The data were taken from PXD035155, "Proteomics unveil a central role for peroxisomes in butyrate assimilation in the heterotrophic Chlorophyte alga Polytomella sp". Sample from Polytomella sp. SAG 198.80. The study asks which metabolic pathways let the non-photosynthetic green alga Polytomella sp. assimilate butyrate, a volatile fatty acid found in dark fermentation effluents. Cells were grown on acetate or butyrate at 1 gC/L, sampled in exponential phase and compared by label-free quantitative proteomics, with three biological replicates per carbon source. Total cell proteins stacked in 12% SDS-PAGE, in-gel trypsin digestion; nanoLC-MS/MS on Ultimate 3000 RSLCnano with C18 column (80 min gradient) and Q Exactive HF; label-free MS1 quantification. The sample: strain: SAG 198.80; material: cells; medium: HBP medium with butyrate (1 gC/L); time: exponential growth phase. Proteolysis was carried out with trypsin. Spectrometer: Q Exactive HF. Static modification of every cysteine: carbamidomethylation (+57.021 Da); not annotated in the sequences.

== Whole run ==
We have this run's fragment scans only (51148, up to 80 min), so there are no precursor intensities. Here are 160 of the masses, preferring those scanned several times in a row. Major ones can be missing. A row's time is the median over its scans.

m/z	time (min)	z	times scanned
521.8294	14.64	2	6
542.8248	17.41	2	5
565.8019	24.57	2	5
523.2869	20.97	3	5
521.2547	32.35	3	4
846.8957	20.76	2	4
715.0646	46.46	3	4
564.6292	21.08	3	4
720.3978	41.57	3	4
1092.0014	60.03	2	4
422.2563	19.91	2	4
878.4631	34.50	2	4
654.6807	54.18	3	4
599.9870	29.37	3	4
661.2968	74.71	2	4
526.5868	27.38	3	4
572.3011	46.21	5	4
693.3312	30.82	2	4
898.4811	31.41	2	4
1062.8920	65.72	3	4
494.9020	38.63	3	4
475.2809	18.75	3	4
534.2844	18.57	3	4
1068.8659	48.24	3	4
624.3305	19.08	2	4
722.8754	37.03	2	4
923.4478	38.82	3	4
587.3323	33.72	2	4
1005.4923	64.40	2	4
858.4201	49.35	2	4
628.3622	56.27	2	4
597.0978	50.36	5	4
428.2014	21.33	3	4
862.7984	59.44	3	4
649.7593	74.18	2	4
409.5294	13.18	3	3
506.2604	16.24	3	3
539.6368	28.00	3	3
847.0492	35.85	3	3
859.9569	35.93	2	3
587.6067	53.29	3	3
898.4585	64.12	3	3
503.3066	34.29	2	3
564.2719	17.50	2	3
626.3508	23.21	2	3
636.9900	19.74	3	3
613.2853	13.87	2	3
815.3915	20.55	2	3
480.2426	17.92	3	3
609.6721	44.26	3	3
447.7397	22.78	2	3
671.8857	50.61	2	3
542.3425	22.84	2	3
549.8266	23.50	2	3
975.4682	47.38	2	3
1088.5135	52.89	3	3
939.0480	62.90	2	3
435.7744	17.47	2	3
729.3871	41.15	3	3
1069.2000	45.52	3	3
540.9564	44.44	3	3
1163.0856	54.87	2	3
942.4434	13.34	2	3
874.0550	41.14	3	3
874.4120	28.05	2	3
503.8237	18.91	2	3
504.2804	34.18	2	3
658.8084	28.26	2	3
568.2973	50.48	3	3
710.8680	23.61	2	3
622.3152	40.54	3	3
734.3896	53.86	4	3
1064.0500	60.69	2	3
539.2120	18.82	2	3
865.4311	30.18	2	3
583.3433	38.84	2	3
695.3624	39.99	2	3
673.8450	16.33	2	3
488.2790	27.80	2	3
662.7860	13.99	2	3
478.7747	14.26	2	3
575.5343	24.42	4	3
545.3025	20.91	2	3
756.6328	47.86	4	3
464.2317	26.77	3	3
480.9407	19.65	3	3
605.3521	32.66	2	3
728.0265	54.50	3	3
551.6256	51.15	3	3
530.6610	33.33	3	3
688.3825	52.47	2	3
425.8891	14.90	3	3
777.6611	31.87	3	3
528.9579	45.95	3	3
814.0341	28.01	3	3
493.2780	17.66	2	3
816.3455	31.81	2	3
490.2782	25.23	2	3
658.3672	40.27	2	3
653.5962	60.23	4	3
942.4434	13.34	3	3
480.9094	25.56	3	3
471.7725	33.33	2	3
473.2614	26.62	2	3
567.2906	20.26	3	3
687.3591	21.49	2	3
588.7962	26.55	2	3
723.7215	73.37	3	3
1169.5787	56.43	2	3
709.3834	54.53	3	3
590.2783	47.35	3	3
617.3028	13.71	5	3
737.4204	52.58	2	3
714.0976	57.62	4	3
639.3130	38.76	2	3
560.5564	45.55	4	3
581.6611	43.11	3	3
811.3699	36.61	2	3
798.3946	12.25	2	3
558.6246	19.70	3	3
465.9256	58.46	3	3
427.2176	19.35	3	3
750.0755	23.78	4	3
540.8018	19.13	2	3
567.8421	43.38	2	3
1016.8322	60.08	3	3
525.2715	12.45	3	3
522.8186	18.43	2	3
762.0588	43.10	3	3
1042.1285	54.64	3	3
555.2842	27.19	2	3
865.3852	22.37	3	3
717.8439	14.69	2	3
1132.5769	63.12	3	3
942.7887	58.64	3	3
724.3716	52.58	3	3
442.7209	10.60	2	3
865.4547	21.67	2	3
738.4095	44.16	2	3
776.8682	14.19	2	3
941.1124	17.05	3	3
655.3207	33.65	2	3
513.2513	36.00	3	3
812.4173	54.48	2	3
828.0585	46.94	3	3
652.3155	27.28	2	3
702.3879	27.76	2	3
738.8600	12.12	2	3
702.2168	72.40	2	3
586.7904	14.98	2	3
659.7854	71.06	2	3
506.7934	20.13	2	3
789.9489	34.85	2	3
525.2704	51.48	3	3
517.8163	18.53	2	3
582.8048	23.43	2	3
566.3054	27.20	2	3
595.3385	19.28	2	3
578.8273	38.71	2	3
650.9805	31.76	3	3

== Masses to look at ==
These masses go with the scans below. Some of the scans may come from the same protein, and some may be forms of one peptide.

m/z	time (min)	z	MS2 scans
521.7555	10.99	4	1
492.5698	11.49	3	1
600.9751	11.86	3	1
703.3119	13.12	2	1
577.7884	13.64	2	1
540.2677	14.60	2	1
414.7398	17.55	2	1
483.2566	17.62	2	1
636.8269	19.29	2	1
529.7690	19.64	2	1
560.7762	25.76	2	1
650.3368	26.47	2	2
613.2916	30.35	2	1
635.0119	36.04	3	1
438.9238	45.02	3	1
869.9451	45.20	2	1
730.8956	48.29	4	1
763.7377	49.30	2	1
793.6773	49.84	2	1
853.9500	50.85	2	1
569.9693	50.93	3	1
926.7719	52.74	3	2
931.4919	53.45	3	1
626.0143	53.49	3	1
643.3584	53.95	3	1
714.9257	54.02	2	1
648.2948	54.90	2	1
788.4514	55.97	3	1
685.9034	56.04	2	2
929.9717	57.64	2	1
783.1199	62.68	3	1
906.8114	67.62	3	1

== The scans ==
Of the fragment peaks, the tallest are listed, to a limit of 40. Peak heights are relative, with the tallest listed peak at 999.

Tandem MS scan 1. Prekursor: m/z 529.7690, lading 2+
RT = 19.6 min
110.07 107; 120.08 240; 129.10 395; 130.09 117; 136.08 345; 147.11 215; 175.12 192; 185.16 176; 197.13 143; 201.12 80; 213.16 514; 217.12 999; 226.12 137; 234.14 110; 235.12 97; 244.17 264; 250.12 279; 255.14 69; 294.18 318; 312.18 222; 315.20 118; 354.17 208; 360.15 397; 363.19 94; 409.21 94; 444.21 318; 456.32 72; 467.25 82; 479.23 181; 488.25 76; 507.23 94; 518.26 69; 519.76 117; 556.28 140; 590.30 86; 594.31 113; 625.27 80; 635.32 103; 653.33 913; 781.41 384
Fragment ions: y(1) +K 147.11, y(2) +F 294.18, y(3) +D 409.21, y(4) +F 556.28, y(5) +P 653.33, y(1)-H2O 129.10, y(1)-NH3 130.09, y(5)-H2O 635.32, a(2) 250.12, int PFD 360.15, int PFDF 507.23, immonium F 120.08, immonium Y 136.08
Likeliest peptide: NYKPFDFK
Certainty: 0.99
Protein: Fatty acid desaturase domain-containing protein (PPAR00522_LOCUS2161, A0A7S0YAH9, Polytomella parva)

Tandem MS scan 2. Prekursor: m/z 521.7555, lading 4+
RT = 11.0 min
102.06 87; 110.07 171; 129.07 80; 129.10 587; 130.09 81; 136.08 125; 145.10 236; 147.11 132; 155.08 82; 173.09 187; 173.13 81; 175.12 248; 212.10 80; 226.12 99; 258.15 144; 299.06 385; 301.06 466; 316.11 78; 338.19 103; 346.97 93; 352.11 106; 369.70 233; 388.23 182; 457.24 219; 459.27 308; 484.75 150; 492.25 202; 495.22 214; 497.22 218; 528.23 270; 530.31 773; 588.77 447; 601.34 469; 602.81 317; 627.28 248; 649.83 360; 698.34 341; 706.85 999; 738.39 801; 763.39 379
Fragment ions: y(1) +R 175.12, y(4) +AAA 388.23, y(5) +A 459.27, y(6) +A 530.31, y(7) +A 601.34, y(8) +H 738.39, y(8) 2+ 369.70, y(10) 2+ +TE 484.75, y(13) 2+ +DSK 649.83, y(14) 2+ +N 706.85, y(15) 2+ +I 763.39, b(2) +TA 173.09, b(13) 3+ 495.22, y(14)-NH3 2+ 698.34, b(2)-H2O 155.08, a(2) 145.10, immonium E 102.06, immonium H 110.07
Likeliest peptide: TAEQEINDSKTEHAAAAAAR
Certainty: 0.99
Protein: Uncharacterized protein (PPAR00522_LOCUS21231, A0A7S0YSV0, Polytomella parva)

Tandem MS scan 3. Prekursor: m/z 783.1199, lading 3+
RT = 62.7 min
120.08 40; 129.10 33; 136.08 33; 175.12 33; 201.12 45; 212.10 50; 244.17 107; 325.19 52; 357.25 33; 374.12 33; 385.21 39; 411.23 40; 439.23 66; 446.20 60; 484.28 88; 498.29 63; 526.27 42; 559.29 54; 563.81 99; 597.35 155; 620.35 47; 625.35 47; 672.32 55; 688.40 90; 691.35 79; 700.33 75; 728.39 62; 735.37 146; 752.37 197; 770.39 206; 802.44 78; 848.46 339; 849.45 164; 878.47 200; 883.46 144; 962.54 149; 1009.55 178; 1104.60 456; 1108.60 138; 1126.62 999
Fragment ions: y(2) +PK 244.17, y(3) +L 357.25, y(6) +SML 688.40, y(7) +N 802.44, y(10) +PNI 1126.62, y(10) 2+ 563.81, y(11) 2+ +L 620.35, b(5) 498.29, b(6) +V 597.35, b(11) 1009.55, y(1)-H2O 129.10, y(10)-H2O 1108.60, int LPN 325.19, int LGDV 385.21, int INSM 446.20
Likeliest peptide: LLGDVVIANGGVLPNINSMLLPK
Certainty: 0.90
Protein: Histone H2A (PPAR00522_LOCUS13584, A0A7S0V360, Polytomella parva)

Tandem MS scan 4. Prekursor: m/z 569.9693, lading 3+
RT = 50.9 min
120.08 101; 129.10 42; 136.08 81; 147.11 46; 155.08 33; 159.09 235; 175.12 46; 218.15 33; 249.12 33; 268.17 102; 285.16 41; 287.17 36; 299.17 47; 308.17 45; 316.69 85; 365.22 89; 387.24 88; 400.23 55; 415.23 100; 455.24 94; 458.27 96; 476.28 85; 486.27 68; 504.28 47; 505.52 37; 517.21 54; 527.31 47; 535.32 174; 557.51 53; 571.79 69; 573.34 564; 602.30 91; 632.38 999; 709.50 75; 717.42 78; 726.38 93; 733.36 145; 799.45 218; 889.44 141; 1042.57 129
Fragment ions: y(1) +K 147.11, y(2) +A 218.15, y(3) +F 365.22, y(5) +GL 535.32, y(5) 2+ 268.17, y(6) +P 632.38, y(6) 2+ 316.69, b(4) 299.17, b(8) 726.38, b(9) +Y 889.44, y(1)-H2O 129.10, int PG 155.08, int GVQ 285.16, int PGLF 415.23, int PGLFA 486.27, immonium F 120.08, immonium Y 136.08, immonium W 159.09
Likeliest peptide: AAGVQVEAYWPGLFAK picked at isotope +1
Certainty: 0.99
Protein: 60S acidic ribosomal protein P1 (PPAR00522_LOCUS18497, A0A7S0YPJ6, Polytomella parva)

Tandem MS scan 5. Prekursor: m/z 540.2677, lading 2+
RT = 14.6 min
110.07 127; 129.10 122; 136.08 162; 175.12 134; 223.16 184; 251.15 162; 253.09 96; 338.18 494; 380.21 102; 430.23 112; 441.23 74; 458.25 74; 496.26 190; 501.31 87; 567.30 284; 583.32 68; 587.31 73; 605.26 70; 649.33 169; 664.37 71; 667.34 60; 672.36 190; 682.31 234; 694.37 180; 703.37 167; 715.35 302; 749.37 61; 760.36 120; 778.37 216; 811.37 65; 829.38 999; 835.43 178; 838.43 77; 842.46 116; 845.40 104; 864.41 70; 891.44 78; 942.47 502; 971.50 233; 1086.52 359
Fragment ions: y(1) +R 175.12, y(2) +Y 338.18, y(6) 682.31, y(7) +F 829.38, y(8) +L 942.47, b(2) +HL 251.15, y(7)-H2O 811.37, b(3)-H2O 380.21, a(2) 223.16, immonium H 110.07, immonium Y 136.08
Likeliest peptide: HLFGTADYR
Certainty: 0.99
Protein: 4-alpha-glucanotransferase (PPAR00522_LOCUS18059, A0A7S0VKA6, Polytomella parva)

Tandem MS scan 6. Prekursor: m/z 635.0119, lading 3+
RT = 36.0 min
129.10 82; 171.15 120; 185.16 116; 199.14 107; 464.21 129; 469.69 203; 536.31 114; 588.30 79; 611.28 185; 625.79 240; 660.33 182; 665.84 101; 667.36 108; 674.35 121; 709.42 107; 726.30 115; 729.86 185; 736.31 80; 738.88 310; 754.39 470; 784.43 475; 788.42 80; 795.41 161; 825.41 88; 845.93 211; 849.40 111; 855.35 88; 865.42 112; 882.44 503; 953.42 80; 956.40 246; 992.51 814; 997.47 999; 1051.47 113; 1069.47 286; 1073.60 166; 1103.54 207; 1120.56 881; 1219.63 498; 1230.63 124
Fragment ions: y(5) 660.33, y(6) +K 788.42, y(8) +GF 992.51, y(9) +Q 1120.56, y(10) +V 1219.63, y(11) 2+ +Q 674.35, y(12) 2+ +E 738.88, y(13) 2+ +L 795.41, y(14) 2+ +T 845.93, y(9)-NH3 1103.54, y(11)-NH3 2+ 665.84, y(12)-H2O 2+ 729.86, b(6)-NH3 667.36, a(2) 185.16
Likeliest peptide: VLTLEQVQGFKEQLDR
Certainty: 0.99
Protein: PCI domain-containing protein (PPAR00522_LOCUS22308, A0A7S0YXQ5, Polytomella parva)

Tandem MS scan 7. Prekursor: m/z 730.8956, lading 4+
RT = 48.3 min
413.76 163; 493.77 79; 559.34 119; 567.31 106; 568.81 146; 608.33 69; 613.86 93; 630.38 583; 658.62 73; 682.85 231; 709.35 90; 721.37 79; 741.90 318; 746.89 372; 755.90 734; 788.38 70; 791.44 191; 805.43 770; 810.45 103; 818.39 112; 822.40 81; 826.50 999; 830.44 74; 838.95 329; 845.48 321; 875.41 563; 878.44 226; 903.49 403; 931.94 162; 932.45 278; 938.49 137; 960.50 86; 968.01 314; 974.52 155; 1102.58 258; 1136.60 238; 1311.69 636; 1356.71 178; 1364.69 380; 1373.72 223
Fragment ions: y(5) 559.34, y(6) +A 630.38, y(8) +PV 826.50, y(8) 2+ 413.76, y(9) 2+ +C 493.77, y(12) +PVE 1311.69, b(8) 845.48, b(9) +E 974.52, b(10) +Q 1102.58, b(11) 2+ +L 608.33, b(13) +GT 1373.72, b(14) 2+ +H 755.90, b(15) 2+ +V 805.43, b(17) 2+ +PV 903.49, b(18) 2+ +E 968.01, b(6)-H2O 567.31, b(13)-NH3 1356.71, b(14)-H2O 2+ 746.89
Likeliest peptide: KGQTLGFIEQLGTHVPVECPVAGELIK
Certainty: 0.90
Protein: Biotin carboxyl carrier protein (A6XGT6, Polytomella parva)

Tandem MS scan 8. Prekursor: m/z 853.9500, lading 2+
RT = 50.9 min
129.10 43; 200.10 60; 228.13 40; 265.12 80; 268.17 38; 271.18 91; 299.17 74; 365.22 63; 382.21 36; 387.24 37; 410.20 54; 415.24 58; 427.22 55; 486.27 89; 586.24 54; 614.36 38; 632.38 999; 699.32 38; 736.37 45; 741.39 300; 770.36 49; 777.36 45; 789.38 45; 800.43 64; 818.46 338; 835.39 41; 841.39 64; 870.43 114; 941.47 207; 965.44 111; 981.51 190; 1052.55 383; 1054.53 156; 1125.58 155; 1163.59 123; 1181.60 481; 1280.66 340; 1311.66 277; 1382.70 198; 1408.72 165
Fragment ions: y(3) +FAK 365.22, y(6) +PGL 632.38, y(7) +W 818.46, y(8) +Y 981.51, y(9) +A 1052.55, y(10) +E 1181.60, y(11) +V 1280.66, y(12) +Q 1408.72, b(3) +AAG 200.10, b(4) +V 299.17, b(5) +Q 427.22, y(1)-H2O 129.10, y(10)-H2O 1163.59, b(5)-NH3 410.20, a(4) 271.18, int VQ 228.13, int PGL 268.17, int PGLF 415.24, int PGLFA 486.27
Likeliest peptide: AAGVQVEAYWPGLFAK
Certainty: 0.99
Protein: 60S acidic ribosomal protein P1 (PPAR00522_LOCUS18497, A0A7S0YPJ6, Polytomella parva)

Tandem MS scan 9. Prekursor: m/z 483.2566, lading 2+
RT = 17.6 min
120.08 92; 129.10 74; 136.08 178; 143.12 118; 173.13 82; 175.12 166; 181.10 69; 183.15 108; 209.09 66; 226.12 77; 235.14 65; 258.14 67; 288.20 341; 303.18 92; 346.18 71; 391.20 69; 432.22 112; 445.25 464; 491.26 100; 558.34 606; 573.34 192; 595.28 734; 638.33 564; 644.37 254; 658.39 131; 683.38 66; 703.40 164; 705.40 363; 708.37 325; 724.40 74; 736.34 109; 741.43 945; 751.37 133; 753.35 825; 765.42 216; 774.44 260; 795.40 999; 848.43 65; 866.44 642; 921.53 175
Fragment ions: y(1) +R 175.12, y(2) +Q 303.18, y(3) +E 432.22, y(4) +Y 595.28, y(5) +L 708.37, y(6) +S 795.40, b(3) +GLS 258.14, a(2) 143.12, immonium Y 136.08
Likeliest peptide: GLSLYEQR
Certainty: 0.99
Protein: W2 domain-containing protein (PPAR00522_LOCUS9897, A0A7S0YJE4, Polytomella parva)

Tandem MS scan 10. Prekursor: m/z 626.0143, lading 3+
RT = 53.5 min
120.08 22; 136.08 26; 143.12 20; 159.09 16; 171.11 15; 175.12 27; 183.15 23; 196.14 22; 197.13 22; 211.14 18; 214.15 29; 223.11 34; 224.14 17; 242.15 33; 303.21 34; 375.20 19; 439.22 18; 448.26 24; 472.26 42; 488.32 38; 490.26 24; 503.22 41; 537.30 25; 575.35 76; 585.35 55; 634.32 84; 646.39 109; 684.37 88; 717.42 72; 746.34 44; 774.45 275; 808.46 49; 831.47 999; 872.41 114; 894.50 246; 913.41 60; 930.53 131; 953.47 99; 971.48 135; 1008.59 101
Fragment ions: y(1) +R 175.12, y(4) +SLI 488.32, y(5) +S 575.35, y(6) +A 646.39, y(7) +A 717.42, y(8) +G 774.45, y(9) +G 831.47, y(10) +V 930.53, b(6) 634.32, b(5)-H2O 503.22, a(2) 223.11, int AV-CO 143.12, int AV 171.11, int IAG 242.15, immonium Y 136.08
Likeliest peptide: SYQAALIAGAVGGAASSLIR
Certainty: 0.90
Protein: Mitochondrial carrier protein (PPAR00522_LOCUS13022, A0A7S0YI42, Polytomella parva)

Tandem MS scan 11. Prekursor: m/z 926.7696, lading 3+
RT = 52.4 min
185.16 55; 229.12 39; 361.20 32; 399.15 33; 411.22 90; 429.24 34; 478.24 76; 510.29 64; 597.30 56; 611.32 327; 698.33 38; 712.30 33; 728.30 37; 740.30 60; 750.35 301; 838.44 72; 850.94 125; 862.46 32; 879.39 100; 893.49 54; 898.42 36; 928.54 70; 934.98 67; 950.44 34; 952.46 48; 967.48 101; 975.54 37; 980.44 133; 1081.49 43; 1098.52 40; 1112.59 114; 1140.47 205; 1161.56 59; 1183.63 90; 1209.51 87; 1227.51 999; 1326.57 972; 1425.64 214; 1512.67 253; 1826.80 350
Fragment ions: y(5) 611.32, y(7) +NL 838.44, y(8) +E 967.48, y(9) +M 1098.52, b(8) 952.46, y(9)-NH3 1081.49, a(2) 185.16
Likeliest peptide: LVEDTAWHPIMEEEMENLPGFYK
Certainty: 0.60
Protein: Fatty acid desaturase domain-containing protein (PPAR00522_LOCUS2161, A0A7S0YAH9, Polytomella parva), if the peptide is right

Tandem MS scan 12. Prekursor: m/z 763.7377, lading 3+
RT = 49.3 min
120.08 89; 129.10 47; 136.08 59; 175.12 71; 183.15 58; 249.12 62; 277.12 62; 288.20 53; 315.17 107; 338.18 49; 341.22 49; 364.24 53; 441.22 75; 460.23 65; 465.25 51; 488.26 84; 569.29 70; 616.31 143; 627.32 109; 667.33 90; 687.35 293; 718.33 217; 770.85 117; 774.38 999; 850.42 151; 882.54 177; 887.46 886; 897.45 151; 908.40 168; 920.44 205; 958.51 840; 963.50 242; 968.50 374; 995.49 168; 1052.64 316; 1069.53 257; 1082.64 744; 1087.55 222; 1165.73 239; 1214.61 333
Fragment ions: y(1) +R 175.12, y(4) +QAN 488.26, y(5) +Q 616.31, y(6) +A 687.35, y(7) +S 774.38, y(8) +L 887.46, y(9) +A 958.51, y(11) +QQ 1214.61, b(2) +EF 277.12, y(10)-NH3 1069.53, a(2) 249.12, int NLL 341.22, immonium F 120.08
Likeliest peptide: EFLSASNLLVQQALSAQQANR picked at isotope +1
Certainty: 0.85
Protein: Sey1/RHD3-like three-helix bundle domain-containing protein (PPAR00522_LOCUS7927, A0A7S0UYT9, Polytomella parva)

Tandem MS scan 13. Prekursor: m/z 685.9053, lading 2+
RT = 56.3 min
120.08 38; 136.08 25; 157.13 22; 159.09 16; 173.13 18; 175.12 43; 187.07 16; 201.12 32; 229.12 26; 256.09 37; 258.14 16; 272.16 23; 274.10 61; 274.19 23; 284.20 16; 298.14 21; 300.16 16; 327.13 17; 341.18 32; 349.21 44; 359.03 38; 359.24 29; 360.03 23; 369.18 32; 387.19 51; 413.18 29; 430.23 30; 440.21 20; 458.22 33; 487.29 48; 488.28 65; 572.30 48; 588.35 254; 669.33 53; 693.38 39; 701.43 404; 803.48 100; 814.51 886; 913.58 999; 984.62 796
Fragment ions: y(1) +R 175.12, y(3) +AI 359.24, y(4) +Q 487.29, y(5) +T 588.35, y(6) +L 701.43, y(7) +L 814.51, y(8) +V 913.58, y(9) +A 984.62, b(2) +AD 187.07, b(3) +S 274.10, b(4) +L 387.19, b(5) +A 458.22, b(3)-H2O 256.09, b(4)-H2O 369.18, b(5)-H2O 440.21, a(5) 430.23, int SL-CO 173.13, int SL 201.12, int SLA 272.16, int LAV 284.20
Likeliest peptide: ADSLAVLLTQAIR
Certainty: 0.99
Protein: Small-subunit processome Utp12 domain-containing protein (PPAR00522_LOCUS9798, A0A7S0YFI3, Polytomella parva)

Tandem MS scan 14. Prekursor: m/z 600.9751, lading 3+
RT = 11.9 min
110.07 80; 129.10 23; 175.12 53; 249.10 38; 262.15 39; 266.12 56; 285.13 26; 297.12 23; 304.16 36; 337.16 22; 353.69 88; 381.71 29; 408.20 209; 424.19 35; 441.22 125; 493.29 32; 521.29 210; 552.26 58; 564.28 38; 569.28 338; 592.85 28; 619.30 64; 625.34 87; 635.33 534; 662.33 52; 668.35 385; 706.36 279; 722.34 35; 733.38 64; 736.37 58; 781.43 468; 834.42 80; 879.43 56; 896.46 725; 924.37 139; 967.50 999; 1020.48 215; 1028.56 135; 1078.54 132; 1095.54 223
Fragment ions: y(1) +R 175.12, y(2) +E 304.16, y(3) +H 441.22, y(4) +Q 569.28, y(5) +V 668.35, y(6) +L 781.43, y(7) +D 896.46, y(8) +A 967.50, y(9) +Q 1095.54, b(2) +HQ 266.12, b(3) +A 337.16, b(4) +A 408.20, b(6) +LN 635.33, b(7) +A 706.36, b(7) 2+ 353.69, b(8) +Q 834.42, b(10) +AD 1020.48, y(3)-NH3 424.19, y(7)-NH3 879.43, b(2)-NH3 249.10, immonium H 110.07
Likeliest peptide: HQAALNAQADLVQHER
Certainty: 0.99
Protein: PCI domain-containing protein (PPAR00522_LOCUS22308, A0A7S0YXQ5, Polytomella parva)

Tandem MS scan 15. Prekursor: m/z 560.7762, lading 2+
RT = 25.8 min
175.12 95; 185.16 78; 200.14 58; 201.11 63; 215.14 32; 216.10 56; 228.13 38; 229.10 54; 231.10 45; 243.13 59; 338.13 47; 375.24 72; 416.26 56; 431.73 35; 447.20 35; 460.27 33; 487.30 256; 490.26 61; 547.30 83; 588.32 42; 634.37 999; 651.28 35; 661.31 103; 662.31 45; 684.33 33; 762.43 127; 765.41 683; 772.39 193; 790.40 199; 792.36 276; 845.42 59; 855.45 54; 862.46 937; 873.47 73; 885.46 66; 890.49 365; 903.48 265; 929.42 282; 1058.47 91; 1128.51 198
Fragment ions: y(1) +R 175.12, y(3) +IQ 416.26, y(4) +A 487.30, y(5) +F 634.37, y(6) +M 765.41, y(7) +P 862.46, y(7) 2+ 431.73, b(3)-H2O 338.13, a(2) 231.10, int PMFA 447.20
Likeliest peptide: EEPMFAIQR
Certainty: 0.99
Protein: Fatty acid desaturase domain-containing protein (PPAR00522_LOCUS2161, A0A7S0YAH9, Polytomella parva)

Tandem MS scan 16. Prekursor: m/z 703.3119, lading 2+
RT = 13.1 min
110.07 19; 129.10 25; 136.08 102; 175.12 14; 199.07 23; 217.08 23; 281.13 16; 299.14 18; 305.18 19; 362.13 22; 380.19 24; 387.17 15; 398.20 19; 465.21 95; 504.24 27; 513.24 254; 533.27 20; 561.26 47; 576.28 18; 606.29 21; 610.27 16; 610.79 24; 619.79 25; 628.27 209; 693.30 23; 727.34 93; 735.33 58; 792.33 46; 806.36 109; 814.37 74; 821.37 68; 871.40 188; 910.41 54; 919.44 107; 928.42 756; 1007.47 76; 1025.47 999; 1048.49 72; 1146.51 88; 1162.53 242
Fragment ions: none
Likeliest peptide: not identified

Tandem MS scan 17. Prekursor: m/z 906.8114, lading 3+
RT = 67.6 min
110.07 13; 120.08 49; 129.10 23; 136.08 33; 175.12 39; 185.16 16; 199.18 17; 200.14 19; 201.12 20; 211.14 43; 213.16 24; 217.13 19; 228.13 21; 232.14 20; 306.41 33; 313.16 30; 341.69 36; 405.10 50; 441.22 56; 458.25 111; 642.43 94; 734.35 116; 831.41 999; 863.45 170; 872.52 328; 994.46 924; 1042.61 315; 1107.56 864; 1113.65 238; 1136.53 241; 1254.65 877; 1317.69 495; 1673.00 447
Fragment ions: y(1) +R 175.12, y(3) +PW 458.25, y(5) +FE 734.35, y(6) +P 831.41, y(7) +Y 994.46, y(8) +I 1107.56, y(10) +PL 1317.69, b(2) +LV 213.16, b(8) 863.45, b(11) +IMF 1254.65, y(3)-NH3 441.22, a(2) 185.16, int PL 211.14, immonium H 110.07, immonium F 120.08, immonium Y 136.08
Likeliest peptide: LVEDIVGHIMFFPLIYPFEPWR
Certainty: 0.90
Protein: Fatty acid desaturase domain-containing protein (PPAR00522_LOCUS2161, A0A7S0YAH9, Polytomella parva)

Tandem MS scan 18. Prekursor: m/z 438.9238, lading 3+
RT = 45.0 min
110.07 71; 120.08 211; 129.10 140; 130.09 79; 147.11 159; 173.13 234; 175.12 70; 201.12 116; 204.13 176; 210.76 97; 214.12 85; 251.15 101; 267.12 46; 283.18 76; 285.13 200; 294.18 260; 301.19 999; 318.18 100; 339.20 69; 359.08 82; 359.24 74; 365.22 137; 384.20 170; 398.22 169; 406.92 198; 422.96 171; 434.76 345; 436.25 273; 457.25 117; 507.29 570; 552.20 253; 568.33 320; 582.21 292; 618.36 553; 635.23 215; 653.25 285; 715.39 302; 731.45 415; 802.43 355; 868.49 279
Fragment ions: y(1) +K 147.11, y(2) +G 204.13, y(3) +P 301.19, y(6) +FGL 618.36, y(7) +L 731.45, y(8) 2+ +H 434.76, b(2) +VT 201.12, y(1)-H2O 129.10, y(1)-NH3 130.09, y(3)-H2O 283.18, a(2) 173.13, int HL 251.15, int FH 285.13, int LFG 318.18, int VFH 384.20, int FHL 398.22, immonium H 110.07, immonium F 120.08
Likeliest peptide: VTVFHLFGLPGK
Certainty: 0.99
Protein: RNA-dependent RNA polymerase (PPAR00522_LOCUS19458, A0A7S0VFF8, Polytomella parva)

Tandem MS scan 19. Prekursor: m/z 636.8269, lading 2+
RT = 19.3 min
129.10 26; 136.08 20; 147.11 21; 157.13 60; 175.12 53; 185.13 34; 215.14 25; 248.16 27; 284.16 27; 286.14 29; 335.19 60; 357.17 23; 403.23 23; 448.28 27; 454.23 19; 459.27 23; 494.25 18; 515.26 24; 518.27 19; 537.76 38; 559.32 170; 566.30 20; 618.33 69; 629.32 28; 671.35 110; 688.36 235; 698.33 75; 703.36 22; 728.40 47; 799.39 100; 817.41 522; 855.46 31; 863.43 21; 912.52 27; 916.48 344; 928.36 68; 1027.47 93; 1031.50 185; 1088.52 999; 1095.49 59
Fragment ions: y(1) +R 175.12, y(3) +VE 403.23, y(5) +GV 559.32, y(6) +E 688.36, y(7) +E 817.41, y(8) +V 916.48, y(9) +D 1031.50, y(10) +G 1088.52, b(2) +AL 185.13, b(4) +GD 357.17, y(7)-H2O 799.39, a(2) 157.13, int LGD 286.14
Likeliest peptide: ALGDVEEGVVER
Certainty: 0.99
Protein: aspartyl aminopeptidase (PPAR00522_LOCUS1996, A0A7S0UPF8, Polytomella parva)

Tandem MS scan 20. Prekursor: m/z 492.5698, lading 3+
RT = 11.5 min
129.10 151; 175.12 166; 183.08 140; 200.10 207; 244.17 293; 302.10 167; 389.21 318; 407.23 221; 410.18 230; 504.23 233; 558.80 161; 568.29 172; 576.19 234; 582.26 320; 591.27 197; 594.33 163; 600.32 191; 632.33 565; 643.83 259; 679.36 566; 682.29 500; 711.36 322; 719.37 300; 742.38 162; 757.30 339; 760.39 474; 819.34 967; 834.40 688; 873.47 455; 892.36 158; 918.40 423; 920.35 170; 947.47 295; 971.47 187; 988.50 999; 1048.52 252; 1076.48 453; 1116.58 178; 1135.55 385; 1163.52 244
Fragment ions: y(2) +PK 244.17, y(3) +Y 407.23, y(5) +CD 682.29, y(6) +H 819.34, y(6) 2+ 410.18, y(7) +V 918.40, y(9) +GT 1076.48, y(10) +S 1163.52, y(10) 2+ 582.26, b(2) +AQ 200.10, y(1)-H2O 129.10, y(3)-H2O 389.21, b(2)-NH3 183.08, int HCDY 576.19
Likeliest peptide: AQLSGTVHCDYPK
Certainty: 0.99
Protein: Fatty acid desaturase domain-containing protein (PPAR00522_LOCUS2161, A0A7S0YAH9, Polytomella parva)

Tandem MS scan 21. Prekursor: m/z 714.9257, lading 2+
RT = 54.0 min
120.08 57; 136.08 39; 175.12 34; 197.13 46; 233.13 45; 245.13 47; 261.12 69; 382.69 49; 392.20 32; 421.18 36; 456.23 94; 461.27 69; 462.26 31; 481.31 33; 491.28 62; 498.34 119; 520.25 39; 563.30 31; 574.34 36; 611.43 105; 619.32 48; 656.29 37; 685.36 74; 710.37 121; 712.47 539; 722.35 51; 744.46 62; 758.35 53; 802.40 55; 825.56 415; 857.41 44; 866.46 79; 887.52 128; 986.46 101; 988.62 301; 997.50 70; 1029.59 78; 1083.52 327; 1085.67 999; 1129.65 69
Fragment ions: y(1) +R 175.12, y(4) +PLL 498.34, y(5) +L 611.43, y(6) +T 712.47, y(7) +I 825.56, y(8) +Y 988.62, y(9) +P 1085.67, y(4)-NH3 481.31, b(2)-H2O 197.13, int PY-CO 233.13, int PY 261.12, immonium Y 136.08
Likeliest peptide: LTEPYITLPLLR
Certainty: 0.99
Protein: 4-alpha-glucanotransferase (PPAR00522_LOCUS18059, A0A7S0VKA6, Polytomella parva)

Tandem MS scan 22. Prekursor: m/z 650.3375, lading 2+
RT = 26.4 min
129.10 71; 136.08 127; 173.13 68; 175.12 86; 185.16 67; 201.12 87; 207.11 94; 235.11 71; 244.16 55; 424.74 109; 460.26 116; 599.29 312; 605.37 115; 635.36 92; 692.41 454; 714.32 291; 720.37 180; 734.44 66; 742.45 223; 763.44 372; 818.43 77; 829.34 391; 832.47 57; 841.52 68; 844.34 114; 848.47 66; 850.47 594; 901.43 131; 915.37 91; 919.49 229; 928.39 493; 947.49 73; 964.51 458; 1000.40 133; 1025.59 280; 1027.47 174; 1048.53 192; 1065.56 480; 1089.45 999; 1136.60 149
Fragment ions: y(1) +R 175.12, y(5) 605.37, y(6) +S 692.41, y(7) +A 763.44, y(8) +S 850.47, y(9) +N 964.51, y(10) +T 1065.56, y(11) +A 1136.60, b(2) +YA 235.11, y(8)-H2O 832.47, y(9)-NH3 947.49, y(10)-NH3 1048.53, a(2) 207.11, immonium Y 136.08
Likeliest peptide: YATNSASAVLFR
Certainty: 0.99
Protein: aspartyl aminopeptidase (PPAR00522_LOCUS1996, A0A7S0UPF8, Polytomella parva)

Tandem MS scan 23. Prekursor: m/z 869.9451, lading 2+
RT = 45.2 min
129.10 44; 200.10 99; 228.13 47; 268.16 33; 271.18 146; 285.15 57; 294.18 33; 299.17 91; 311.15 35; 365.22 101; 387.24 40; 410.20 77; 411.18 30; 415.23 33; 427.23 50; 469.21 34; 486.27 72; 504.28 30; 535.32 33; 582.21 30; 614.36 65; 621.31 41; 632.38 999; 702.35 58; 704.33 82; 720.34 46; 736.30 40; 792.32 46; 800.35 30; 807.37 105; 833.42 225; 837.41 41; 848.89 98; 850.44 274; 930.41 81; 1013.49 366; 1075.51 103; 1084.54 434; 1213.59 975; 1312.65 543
Relative to scan 8, the neutral mass is about 31.99 Da heavier. Shared peaks include that scan's b(3), b(4), b(5), y(3) and y(6). Moved by the same mass: scan 8's y(7) to 850.44, y(8) to 1013.49, y(9) to 1084.54, y(10) to 1213.59, y(11) to 1312.65.
Fragment ions: y(3) +FAK 365.22, y(5) +GL 535.32, y(6) +P 632.38, y(7) +W(diox) 850.44, y(8) +Y 1013.49, y(9) +A 1084.54, y(10) +E 1213.59, y(11) +V 1312.65, b(3) +AAG 200.10, b(4) +V 299.17, b(5) +Q 427.23, y(1)-H2O 129.10, y(7)-NH3 833.42, b(5)-NH3 410.20, a(4) 271.18, int VQ 228.13, int PGL 268.16, int GVQ 285.15, int PGLF 415.23, int PGLFA 486.27, int EAYW(diox) 582.21
Likeliest peptide: AAGVQVEAYW(diox)PGLFAK
Certainty: 0.90
Protein: 60S acidic ribosomal protein P1 (PPAR00522_LOCUS18497, A0A7S0YPJ6, Polytomella parva)

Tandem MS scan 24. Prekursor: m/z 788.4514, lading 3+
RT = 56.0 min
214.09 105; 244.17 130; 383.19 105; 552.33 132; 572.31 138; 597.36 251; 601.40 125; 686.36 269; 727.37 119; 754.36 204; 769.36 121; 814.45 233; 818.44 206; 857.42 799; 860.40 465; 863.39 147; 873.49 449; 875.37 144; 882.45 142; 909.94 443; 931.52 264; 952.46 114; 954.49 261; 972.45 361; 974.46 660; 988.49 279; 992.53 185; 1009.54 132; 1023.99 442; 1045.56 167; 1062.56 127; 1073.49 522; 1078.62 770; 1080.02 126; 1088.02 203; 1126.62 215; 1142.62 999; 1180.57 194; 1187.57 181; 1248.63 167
Against scan 3, this peptide measures about 15.99 Da heavier. Shared peaks include scan 3's b(6), b(11) and y(2). Moved by the same mass: that scan's y(7) to 818.44, y(10) to 1142.62.
Fragment ions: y(2) +PK 244.17, y(7) 818.44, y(8) +I 931.52, y(9) +N 1045.56, y(10) +P 1142.62, b(6) 597.36, b(11) 1009.54, y(10)-CH4SO 1078.62, b(11)-NH3 992.53
Likeliest peptide: LLGDVVIANGGVLPNINSM(ox)LLPK
Certainty: 0.90
Protein: Histone H2A (PPAR00522_LOCUS13584, A0A7S0V360, Polytomella parva)

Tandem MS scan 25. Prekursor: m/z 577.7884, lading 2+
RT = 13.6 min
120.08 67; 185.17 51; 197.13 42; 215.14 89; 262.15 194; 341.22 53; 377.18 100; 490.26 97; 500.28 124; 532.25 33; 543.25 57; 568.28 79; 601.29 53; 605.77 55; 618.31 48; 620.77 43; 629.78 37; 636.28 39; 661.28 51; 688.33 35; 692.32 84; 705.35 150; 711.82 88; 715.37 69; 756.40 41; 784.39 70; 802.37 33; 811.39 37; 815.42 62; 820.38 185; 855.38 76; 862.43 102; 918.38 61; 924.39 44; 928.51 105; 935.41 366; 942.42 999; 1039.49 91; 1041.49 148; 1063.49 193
Fragment ions: y(4) 490.26, y(6) +DS 692.32, y(7) +Y 855.38, y(8) +S 942.42, y(9) +V 1041.49, a(2) 185.17
Likeliest peptide: IVSYDSVSER
Certainty: 0.90
Protein: PCI domain-containing protein (PPAR00522_LOCUS22308, A0A7S0YXQ5, Polytomella parva)

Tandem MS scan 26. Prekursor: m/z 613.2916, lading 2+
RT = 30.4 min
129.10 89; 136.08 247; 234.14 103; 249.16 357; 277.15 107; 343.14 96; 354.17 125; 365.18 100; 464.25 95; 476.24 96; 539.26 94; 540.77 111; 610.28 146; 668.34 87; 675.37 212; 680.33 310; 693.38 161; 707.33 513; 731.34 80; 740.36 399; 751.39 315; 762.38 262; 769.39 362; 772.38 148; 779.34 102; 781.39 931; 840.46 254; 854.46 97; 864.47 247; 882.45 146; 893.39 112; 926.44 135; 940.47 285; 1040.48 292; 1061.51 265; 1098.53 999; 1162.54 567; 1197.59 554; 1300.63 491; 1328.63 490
Fragment ions: y(6) 740.36, y(7) +W 926.44, y(8) +N 1040.48, immonium Y 136.08
Likeliest peptide: GQNWGFPTYR
Certainty: 0.90
Protein: 4-alpha-glucanotransferase (PPAR00522_LOCUS18059, A0A7S0VKA6, Polytomella parva)

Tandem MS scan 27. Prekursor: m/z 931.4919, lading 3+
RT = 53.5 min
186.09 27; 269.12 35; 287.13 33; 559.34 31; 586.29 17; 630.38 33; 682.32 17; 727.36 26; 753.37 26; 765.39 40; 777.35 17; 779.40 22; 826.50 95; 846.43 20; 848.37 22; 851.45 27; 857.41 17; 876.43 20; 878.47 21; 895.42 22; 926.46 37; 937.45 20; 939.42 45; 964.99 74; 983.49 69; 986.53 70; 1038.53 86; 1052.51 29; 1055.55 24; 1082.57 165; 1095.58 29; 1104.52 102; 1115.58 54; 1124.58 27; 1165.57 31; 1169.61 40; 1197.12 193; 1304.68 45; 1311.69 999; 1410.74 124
Against scan 7, this peptide measures about 128.10 Da lighter. Shared peaks include scan 7's y(5), y(6), y(8) and y(12). Shifted by that mass: scan 7's b(9) to 846.43 (b(8) here).
Fragment ions: y(5) 559.34, y(6) +A 630.38, y(8) +PV 826.50, y(9) +C 986.53, y(10) +E 1115.58, y(12) +PV 1311.69, y(13) +V 1410.74, y(19) 2+ 1038.53, y(22) 2+ +GFI 1197.12, b(2) +GQ 186.09, b(3) +T 287.13, b(8) 846.43, b(3)-H2O 269.12, b(6)-H2O 586.29
Likeliest peptide: GQTLGFIEQLGTHVPVECPVAGELIK
Certainty: 0.90
Protein: Biotin carboxyl carrier protein (A6XGT6, Polytomella parva)

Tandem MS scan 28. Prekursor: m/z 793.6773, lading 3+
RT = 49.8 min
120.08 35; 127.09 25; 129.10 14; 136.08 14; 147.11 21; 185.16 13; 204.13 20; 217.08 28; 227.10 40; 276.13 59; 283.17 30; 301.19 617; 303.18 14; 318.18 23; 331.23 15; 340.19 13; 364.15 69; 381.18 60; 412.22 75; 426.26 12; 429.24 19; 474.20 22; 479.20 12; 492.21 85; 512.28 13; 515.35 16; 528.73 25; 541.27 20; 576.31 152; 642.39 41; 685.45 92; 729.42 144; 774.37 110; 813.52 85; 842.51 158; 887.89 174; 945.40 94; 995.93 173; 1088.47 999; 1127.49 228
Fragment ions: none
Likeliest peptide: none found

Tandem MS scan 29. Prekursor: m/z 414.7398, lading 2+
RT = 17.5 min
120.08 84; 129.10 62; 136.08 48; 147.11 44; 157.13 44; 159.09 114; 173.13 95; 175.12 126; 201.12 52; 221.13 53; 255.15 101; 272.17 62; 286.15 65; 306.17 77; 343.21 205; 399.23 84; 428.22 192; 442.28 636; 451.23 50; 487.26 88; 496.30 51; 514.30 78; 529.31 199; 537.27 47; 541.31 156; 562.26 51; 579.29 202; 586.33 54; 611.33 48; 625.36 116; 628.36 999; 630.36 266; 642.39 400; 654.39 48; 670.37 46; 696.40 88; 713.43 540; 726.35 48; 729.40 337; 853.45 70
Fragment ions: y(1) +R 175.12, y(2) +P 272.17, y(3) +A 343.21, y(4) +V 442.28, y(5) +W 628.36, y(6) +T 729.40, b(2) +VT 201.12, y(2)-NH3 255.15, y(5)-NH3 611.33, y(5)-NH3 2+ 306.17, a(2) 173.13, int WV 286.15, immonium W 159.09
Likeliest peptide: VTWVAPR
Certainty: 0.99
Protein: PCI domain-containing protein (PPAR00522_LOCUS22308, A0A7S0YXQ5, Polytomella parva)

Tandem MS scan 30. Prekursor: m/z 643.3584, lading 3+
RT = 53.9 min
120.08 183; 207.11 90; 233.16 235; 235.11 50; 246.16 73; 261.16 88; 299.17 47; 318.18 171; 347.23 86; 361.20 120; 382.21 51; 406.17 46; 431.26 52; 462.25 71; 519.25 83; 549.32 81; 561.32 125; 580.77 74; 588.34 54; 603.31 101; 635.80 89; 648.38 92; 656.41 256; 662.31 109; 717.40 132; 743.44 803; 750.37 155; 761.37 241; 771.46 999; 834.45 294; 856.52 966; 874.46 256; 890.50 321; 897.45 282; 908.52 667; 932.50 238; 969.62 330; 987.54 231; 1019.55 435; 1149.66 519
Fragment ions: y(3) +SLK 347.23, y(4) +D 462.25, y(5) +V 561.32, y(7) +PI 771.46, y(8) +H 908.52, y(10) +LQ 1149.66, y(13) 2+ +GNL 717.40, y(15) 2+ +SF 834.45, b(2) +IF 261.16, y(8)-H2O 890.50, y(9)-NH3 1019.55, a(2) 233.16, int FS-CO 207.11, int FS 235.11, int SFGN 406.17, immonium F 120.08
Likeliest peptide: IFSFGNLLQHPIVDSLK
Certainty: 0.99
Protein: PCI domain-containing protein (PPAR00522_LOCUS22308, A0A7S0YXQ5, Polytomella parva)

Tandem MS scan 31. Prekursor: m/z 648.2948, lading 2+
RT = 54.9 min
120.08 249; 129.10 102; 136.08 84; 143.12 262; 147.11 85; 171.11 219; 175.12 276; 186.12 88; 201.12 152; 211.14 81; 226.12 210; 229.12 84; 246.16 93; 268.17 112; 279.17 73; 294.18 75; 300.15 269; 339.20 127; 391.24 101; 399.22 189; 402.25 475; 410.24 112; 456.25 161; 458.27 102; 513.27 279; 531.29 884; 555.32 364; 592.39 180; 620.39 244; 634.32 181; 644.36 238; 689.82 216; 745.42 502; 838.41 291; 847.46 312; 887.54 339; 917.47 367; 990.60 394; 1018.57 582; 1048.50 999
Fragment ions: none
Likeliest peptide: not identified

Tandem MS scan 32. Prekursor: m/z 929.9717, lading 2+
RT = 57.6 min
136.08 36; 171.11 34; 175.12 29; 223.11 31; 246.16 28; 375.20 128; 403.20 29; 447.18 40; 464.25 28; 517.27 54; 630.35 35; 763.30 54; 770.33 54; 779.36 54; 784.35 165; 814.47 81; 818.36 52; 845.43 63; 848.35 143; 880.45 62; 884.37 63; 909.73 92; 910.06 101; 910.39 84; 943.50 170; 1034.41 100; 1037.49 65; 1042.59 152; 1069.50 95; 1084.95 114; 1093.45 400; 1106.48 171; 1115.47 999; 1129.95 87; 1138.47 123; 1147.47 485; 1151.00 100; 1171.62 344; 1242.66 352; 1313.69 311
Fragment ions: y(1) +R 175.12, y(4) +DNL 517.27, y(5) +I 630.35, y(7) +AL 814.47, y(8) +E 943.50, y(9) +V 1042.59, y(10) +E 1171.62, y(11) +A 1242.66, y(12) +A 1313.69
Likeliest peptide: ITDTDAAEVEALIDNLR
Certainty: 0.99
Protein: Uncharacterized protein (PPAR00522_LOCUS7937, A0A7S0YBV2, Polytomella parva)

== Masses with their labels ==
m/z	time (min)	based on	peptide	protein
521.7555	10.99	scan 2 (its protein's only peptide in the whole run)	TAEQEINDSKTEHAAAAAAR	Uncharacterized protein (A0A7S0YSV0) (rests on one peptide)
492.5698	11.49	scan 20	AQLSGTVHCDYPK	Fatty acid desaturase domain-containing protein (A0A7S0YAH9)
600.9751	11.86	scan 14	HQAALNAQADLVQHER	PCI domain-containing protein (A0A7S0YXQ5)
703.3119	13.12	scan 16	not assigned	-
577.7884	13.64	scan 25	IVSYDSVSER	PCI domain-containing protein (A0A7S0YXQ5)
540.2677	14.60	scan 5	HLFGTADYR	4-alpha-glucanotransferase (A0A7S0VKA6)
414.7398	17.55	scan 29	VTWVAPR	PCI domain-containing protein (A0A7S0YXQ5)
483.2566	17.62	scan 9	GLSLYEQR	W2 domain-containing protein (A0A7S0YJE4)
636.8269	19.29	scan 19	ALGDVEEGVVER	aspartyl aminopeptidase (A0A7S0UPF8)
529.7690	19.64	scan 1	NYKPFDFK	Fatty acid desaturase domain-containing protein (A0A7S0YAH9)
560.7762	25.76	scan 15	EEPMFAIQR	Fatty acid desaturase domain-containing protein (A0A7S0YAH9)
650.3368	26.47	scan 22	YATNSASAVLFR	aspartyl aminopeptidase (A0A7S0UPF8)
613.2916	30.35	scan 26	GQNWGFPTYR	4-alpha-glucanotransferase (A0A7S0VKA6)
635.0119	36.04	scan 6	VLTLEQVQGFKEQLDR	PCI domain-containing protein (A0A7S0YXQ5)
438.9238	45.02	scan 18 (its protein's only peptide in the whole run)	VTVFHLFGLPGK	RNA-dependent RNA polymerase (A0A7S0VFF8) (rests on one peptide)
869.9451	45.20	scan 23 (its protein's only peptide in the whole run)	AAGVQVEAYW(diox)PGLFAK	60S acidic ribosomal protein P1 (A0A7S0YPJ6) (rests on one peptide)
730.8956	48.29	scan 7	KGQTLGFIEQLGTHVPVECPVAGELIK	Biotin carboxyl carrier protein (A6XGT6)
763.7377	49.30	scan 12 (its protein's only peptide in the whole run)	EFLSASNLLVQQALSAQQANR picked at isotope +1	Sey1/RHD3-like three-helix bundle domain-containing protein (A0A7S0UYT9) (rests on one peptide)
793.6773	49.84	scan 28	not assigned	-
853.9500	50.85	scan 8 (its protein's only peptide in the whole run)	AAGVQVEAYWPGLFAK	60S acidic ribosomal protein P1 (A0A7S0YPJ6) (rests on one peptide)
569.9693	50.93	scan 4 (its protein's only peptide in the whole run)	AAGVQVEAYWPGLFAK picked at isotope +1	60S acidic ribosomal protein P1 (A0A7S0YPJ6) (rests on one peptide)
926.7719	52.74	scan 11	LVEDTAWHPIMEEEMENLPGFYK (uncertain)	Fatty acid desaturase domain-containing protein (A0A7S0YAH9), if the peptide is right
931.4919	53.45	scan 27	GQTLGFIEQLGTHVPVECPVAGELIK	Biotin carboxyl carrier protein (A6XGT6)
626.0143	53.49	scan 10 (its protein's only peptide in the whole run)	SYQAALIAGAVGGAASSLIR	Mitochondrial carrier protein (A0A7S0YI42) (rests on one peptide)
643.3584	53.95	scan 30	IFSFGNLLQHPIVDSLK	PCI domain-containing protein (A0A7S0YXQ5)
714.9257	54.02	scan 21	LTEPYITLPLLR	4-alpha-glucanotransferase (A0A7S0VKA6)
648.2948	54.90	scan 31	not assigned	-
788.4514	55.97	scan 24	LLGDVVIANGGVLPNINSM(ox)LLPK	Histone H2A (A0A7S0V360)
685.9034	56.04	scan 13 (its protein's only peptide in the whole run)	ADSLAVLLTQAIR	Small-subunit processome Utp12 domain-containing protein (A0A7S0YFI3) (rests on one peptide)
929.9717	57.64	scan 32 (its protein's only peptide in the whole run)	ITDTDAAEVEALIDNLR	Uncharacterized protein (A0A7S0YBV2) (rests on one peptide)
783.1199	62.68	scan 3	LLGDVVIANGGVLPNINSMLLPK	Histone H2A (A0A7S0V360)
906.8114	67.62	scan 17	LVEDIVGHIMFFPLIYPFEPWR	Fatty acid desaturase domain-containing protein (A0A7S0YAH9)

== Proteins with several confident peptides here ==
- Scans 1, 15, 17 and 20: 4 peptides of Fatty acid desaturase domain-containing protein (PPAR00522_LOCUS2161, A0A7S0YAH9, Polytomella parva). These scans cover residues 160-181, 318-330, 396-403 and 405-413 of its 420 residues. Scan 11 may belong here too.
- Scans 5, 21 and 26: 3 peptides of 4-alpha-glucanotransferase (PPAR00522_LOCUS18059, A0A7S0VKA6, Polytomella parva). These scans cover residues 64-72, 168-177 and 251-262 of its 321 residues.
- Scans 6, 14, 25, 29 and 30: 5 peptides of PCI domain-containing protein (PPAR00522_LOCUS22308, A0A7S0YXQ5, Polytomella parva). These scans cover residues 219-235, 265-280, 304-313 and 347-369 of its 397 residues.
- Scans 7 and 27: 2 peptides of Biotin carboxyl carrier protein (A6XGT6, Polytomella parva). These scans cover residues 18-44 of its 80 residues.
- Scans 19 and 22: 2 peptides of aspartyl aminopeptidase (PPAR00522_LOCUS1996, A0A7S0UPF8, Polytomella parva). These scans cover residues 105-116 and 162-173 of its 277 residues.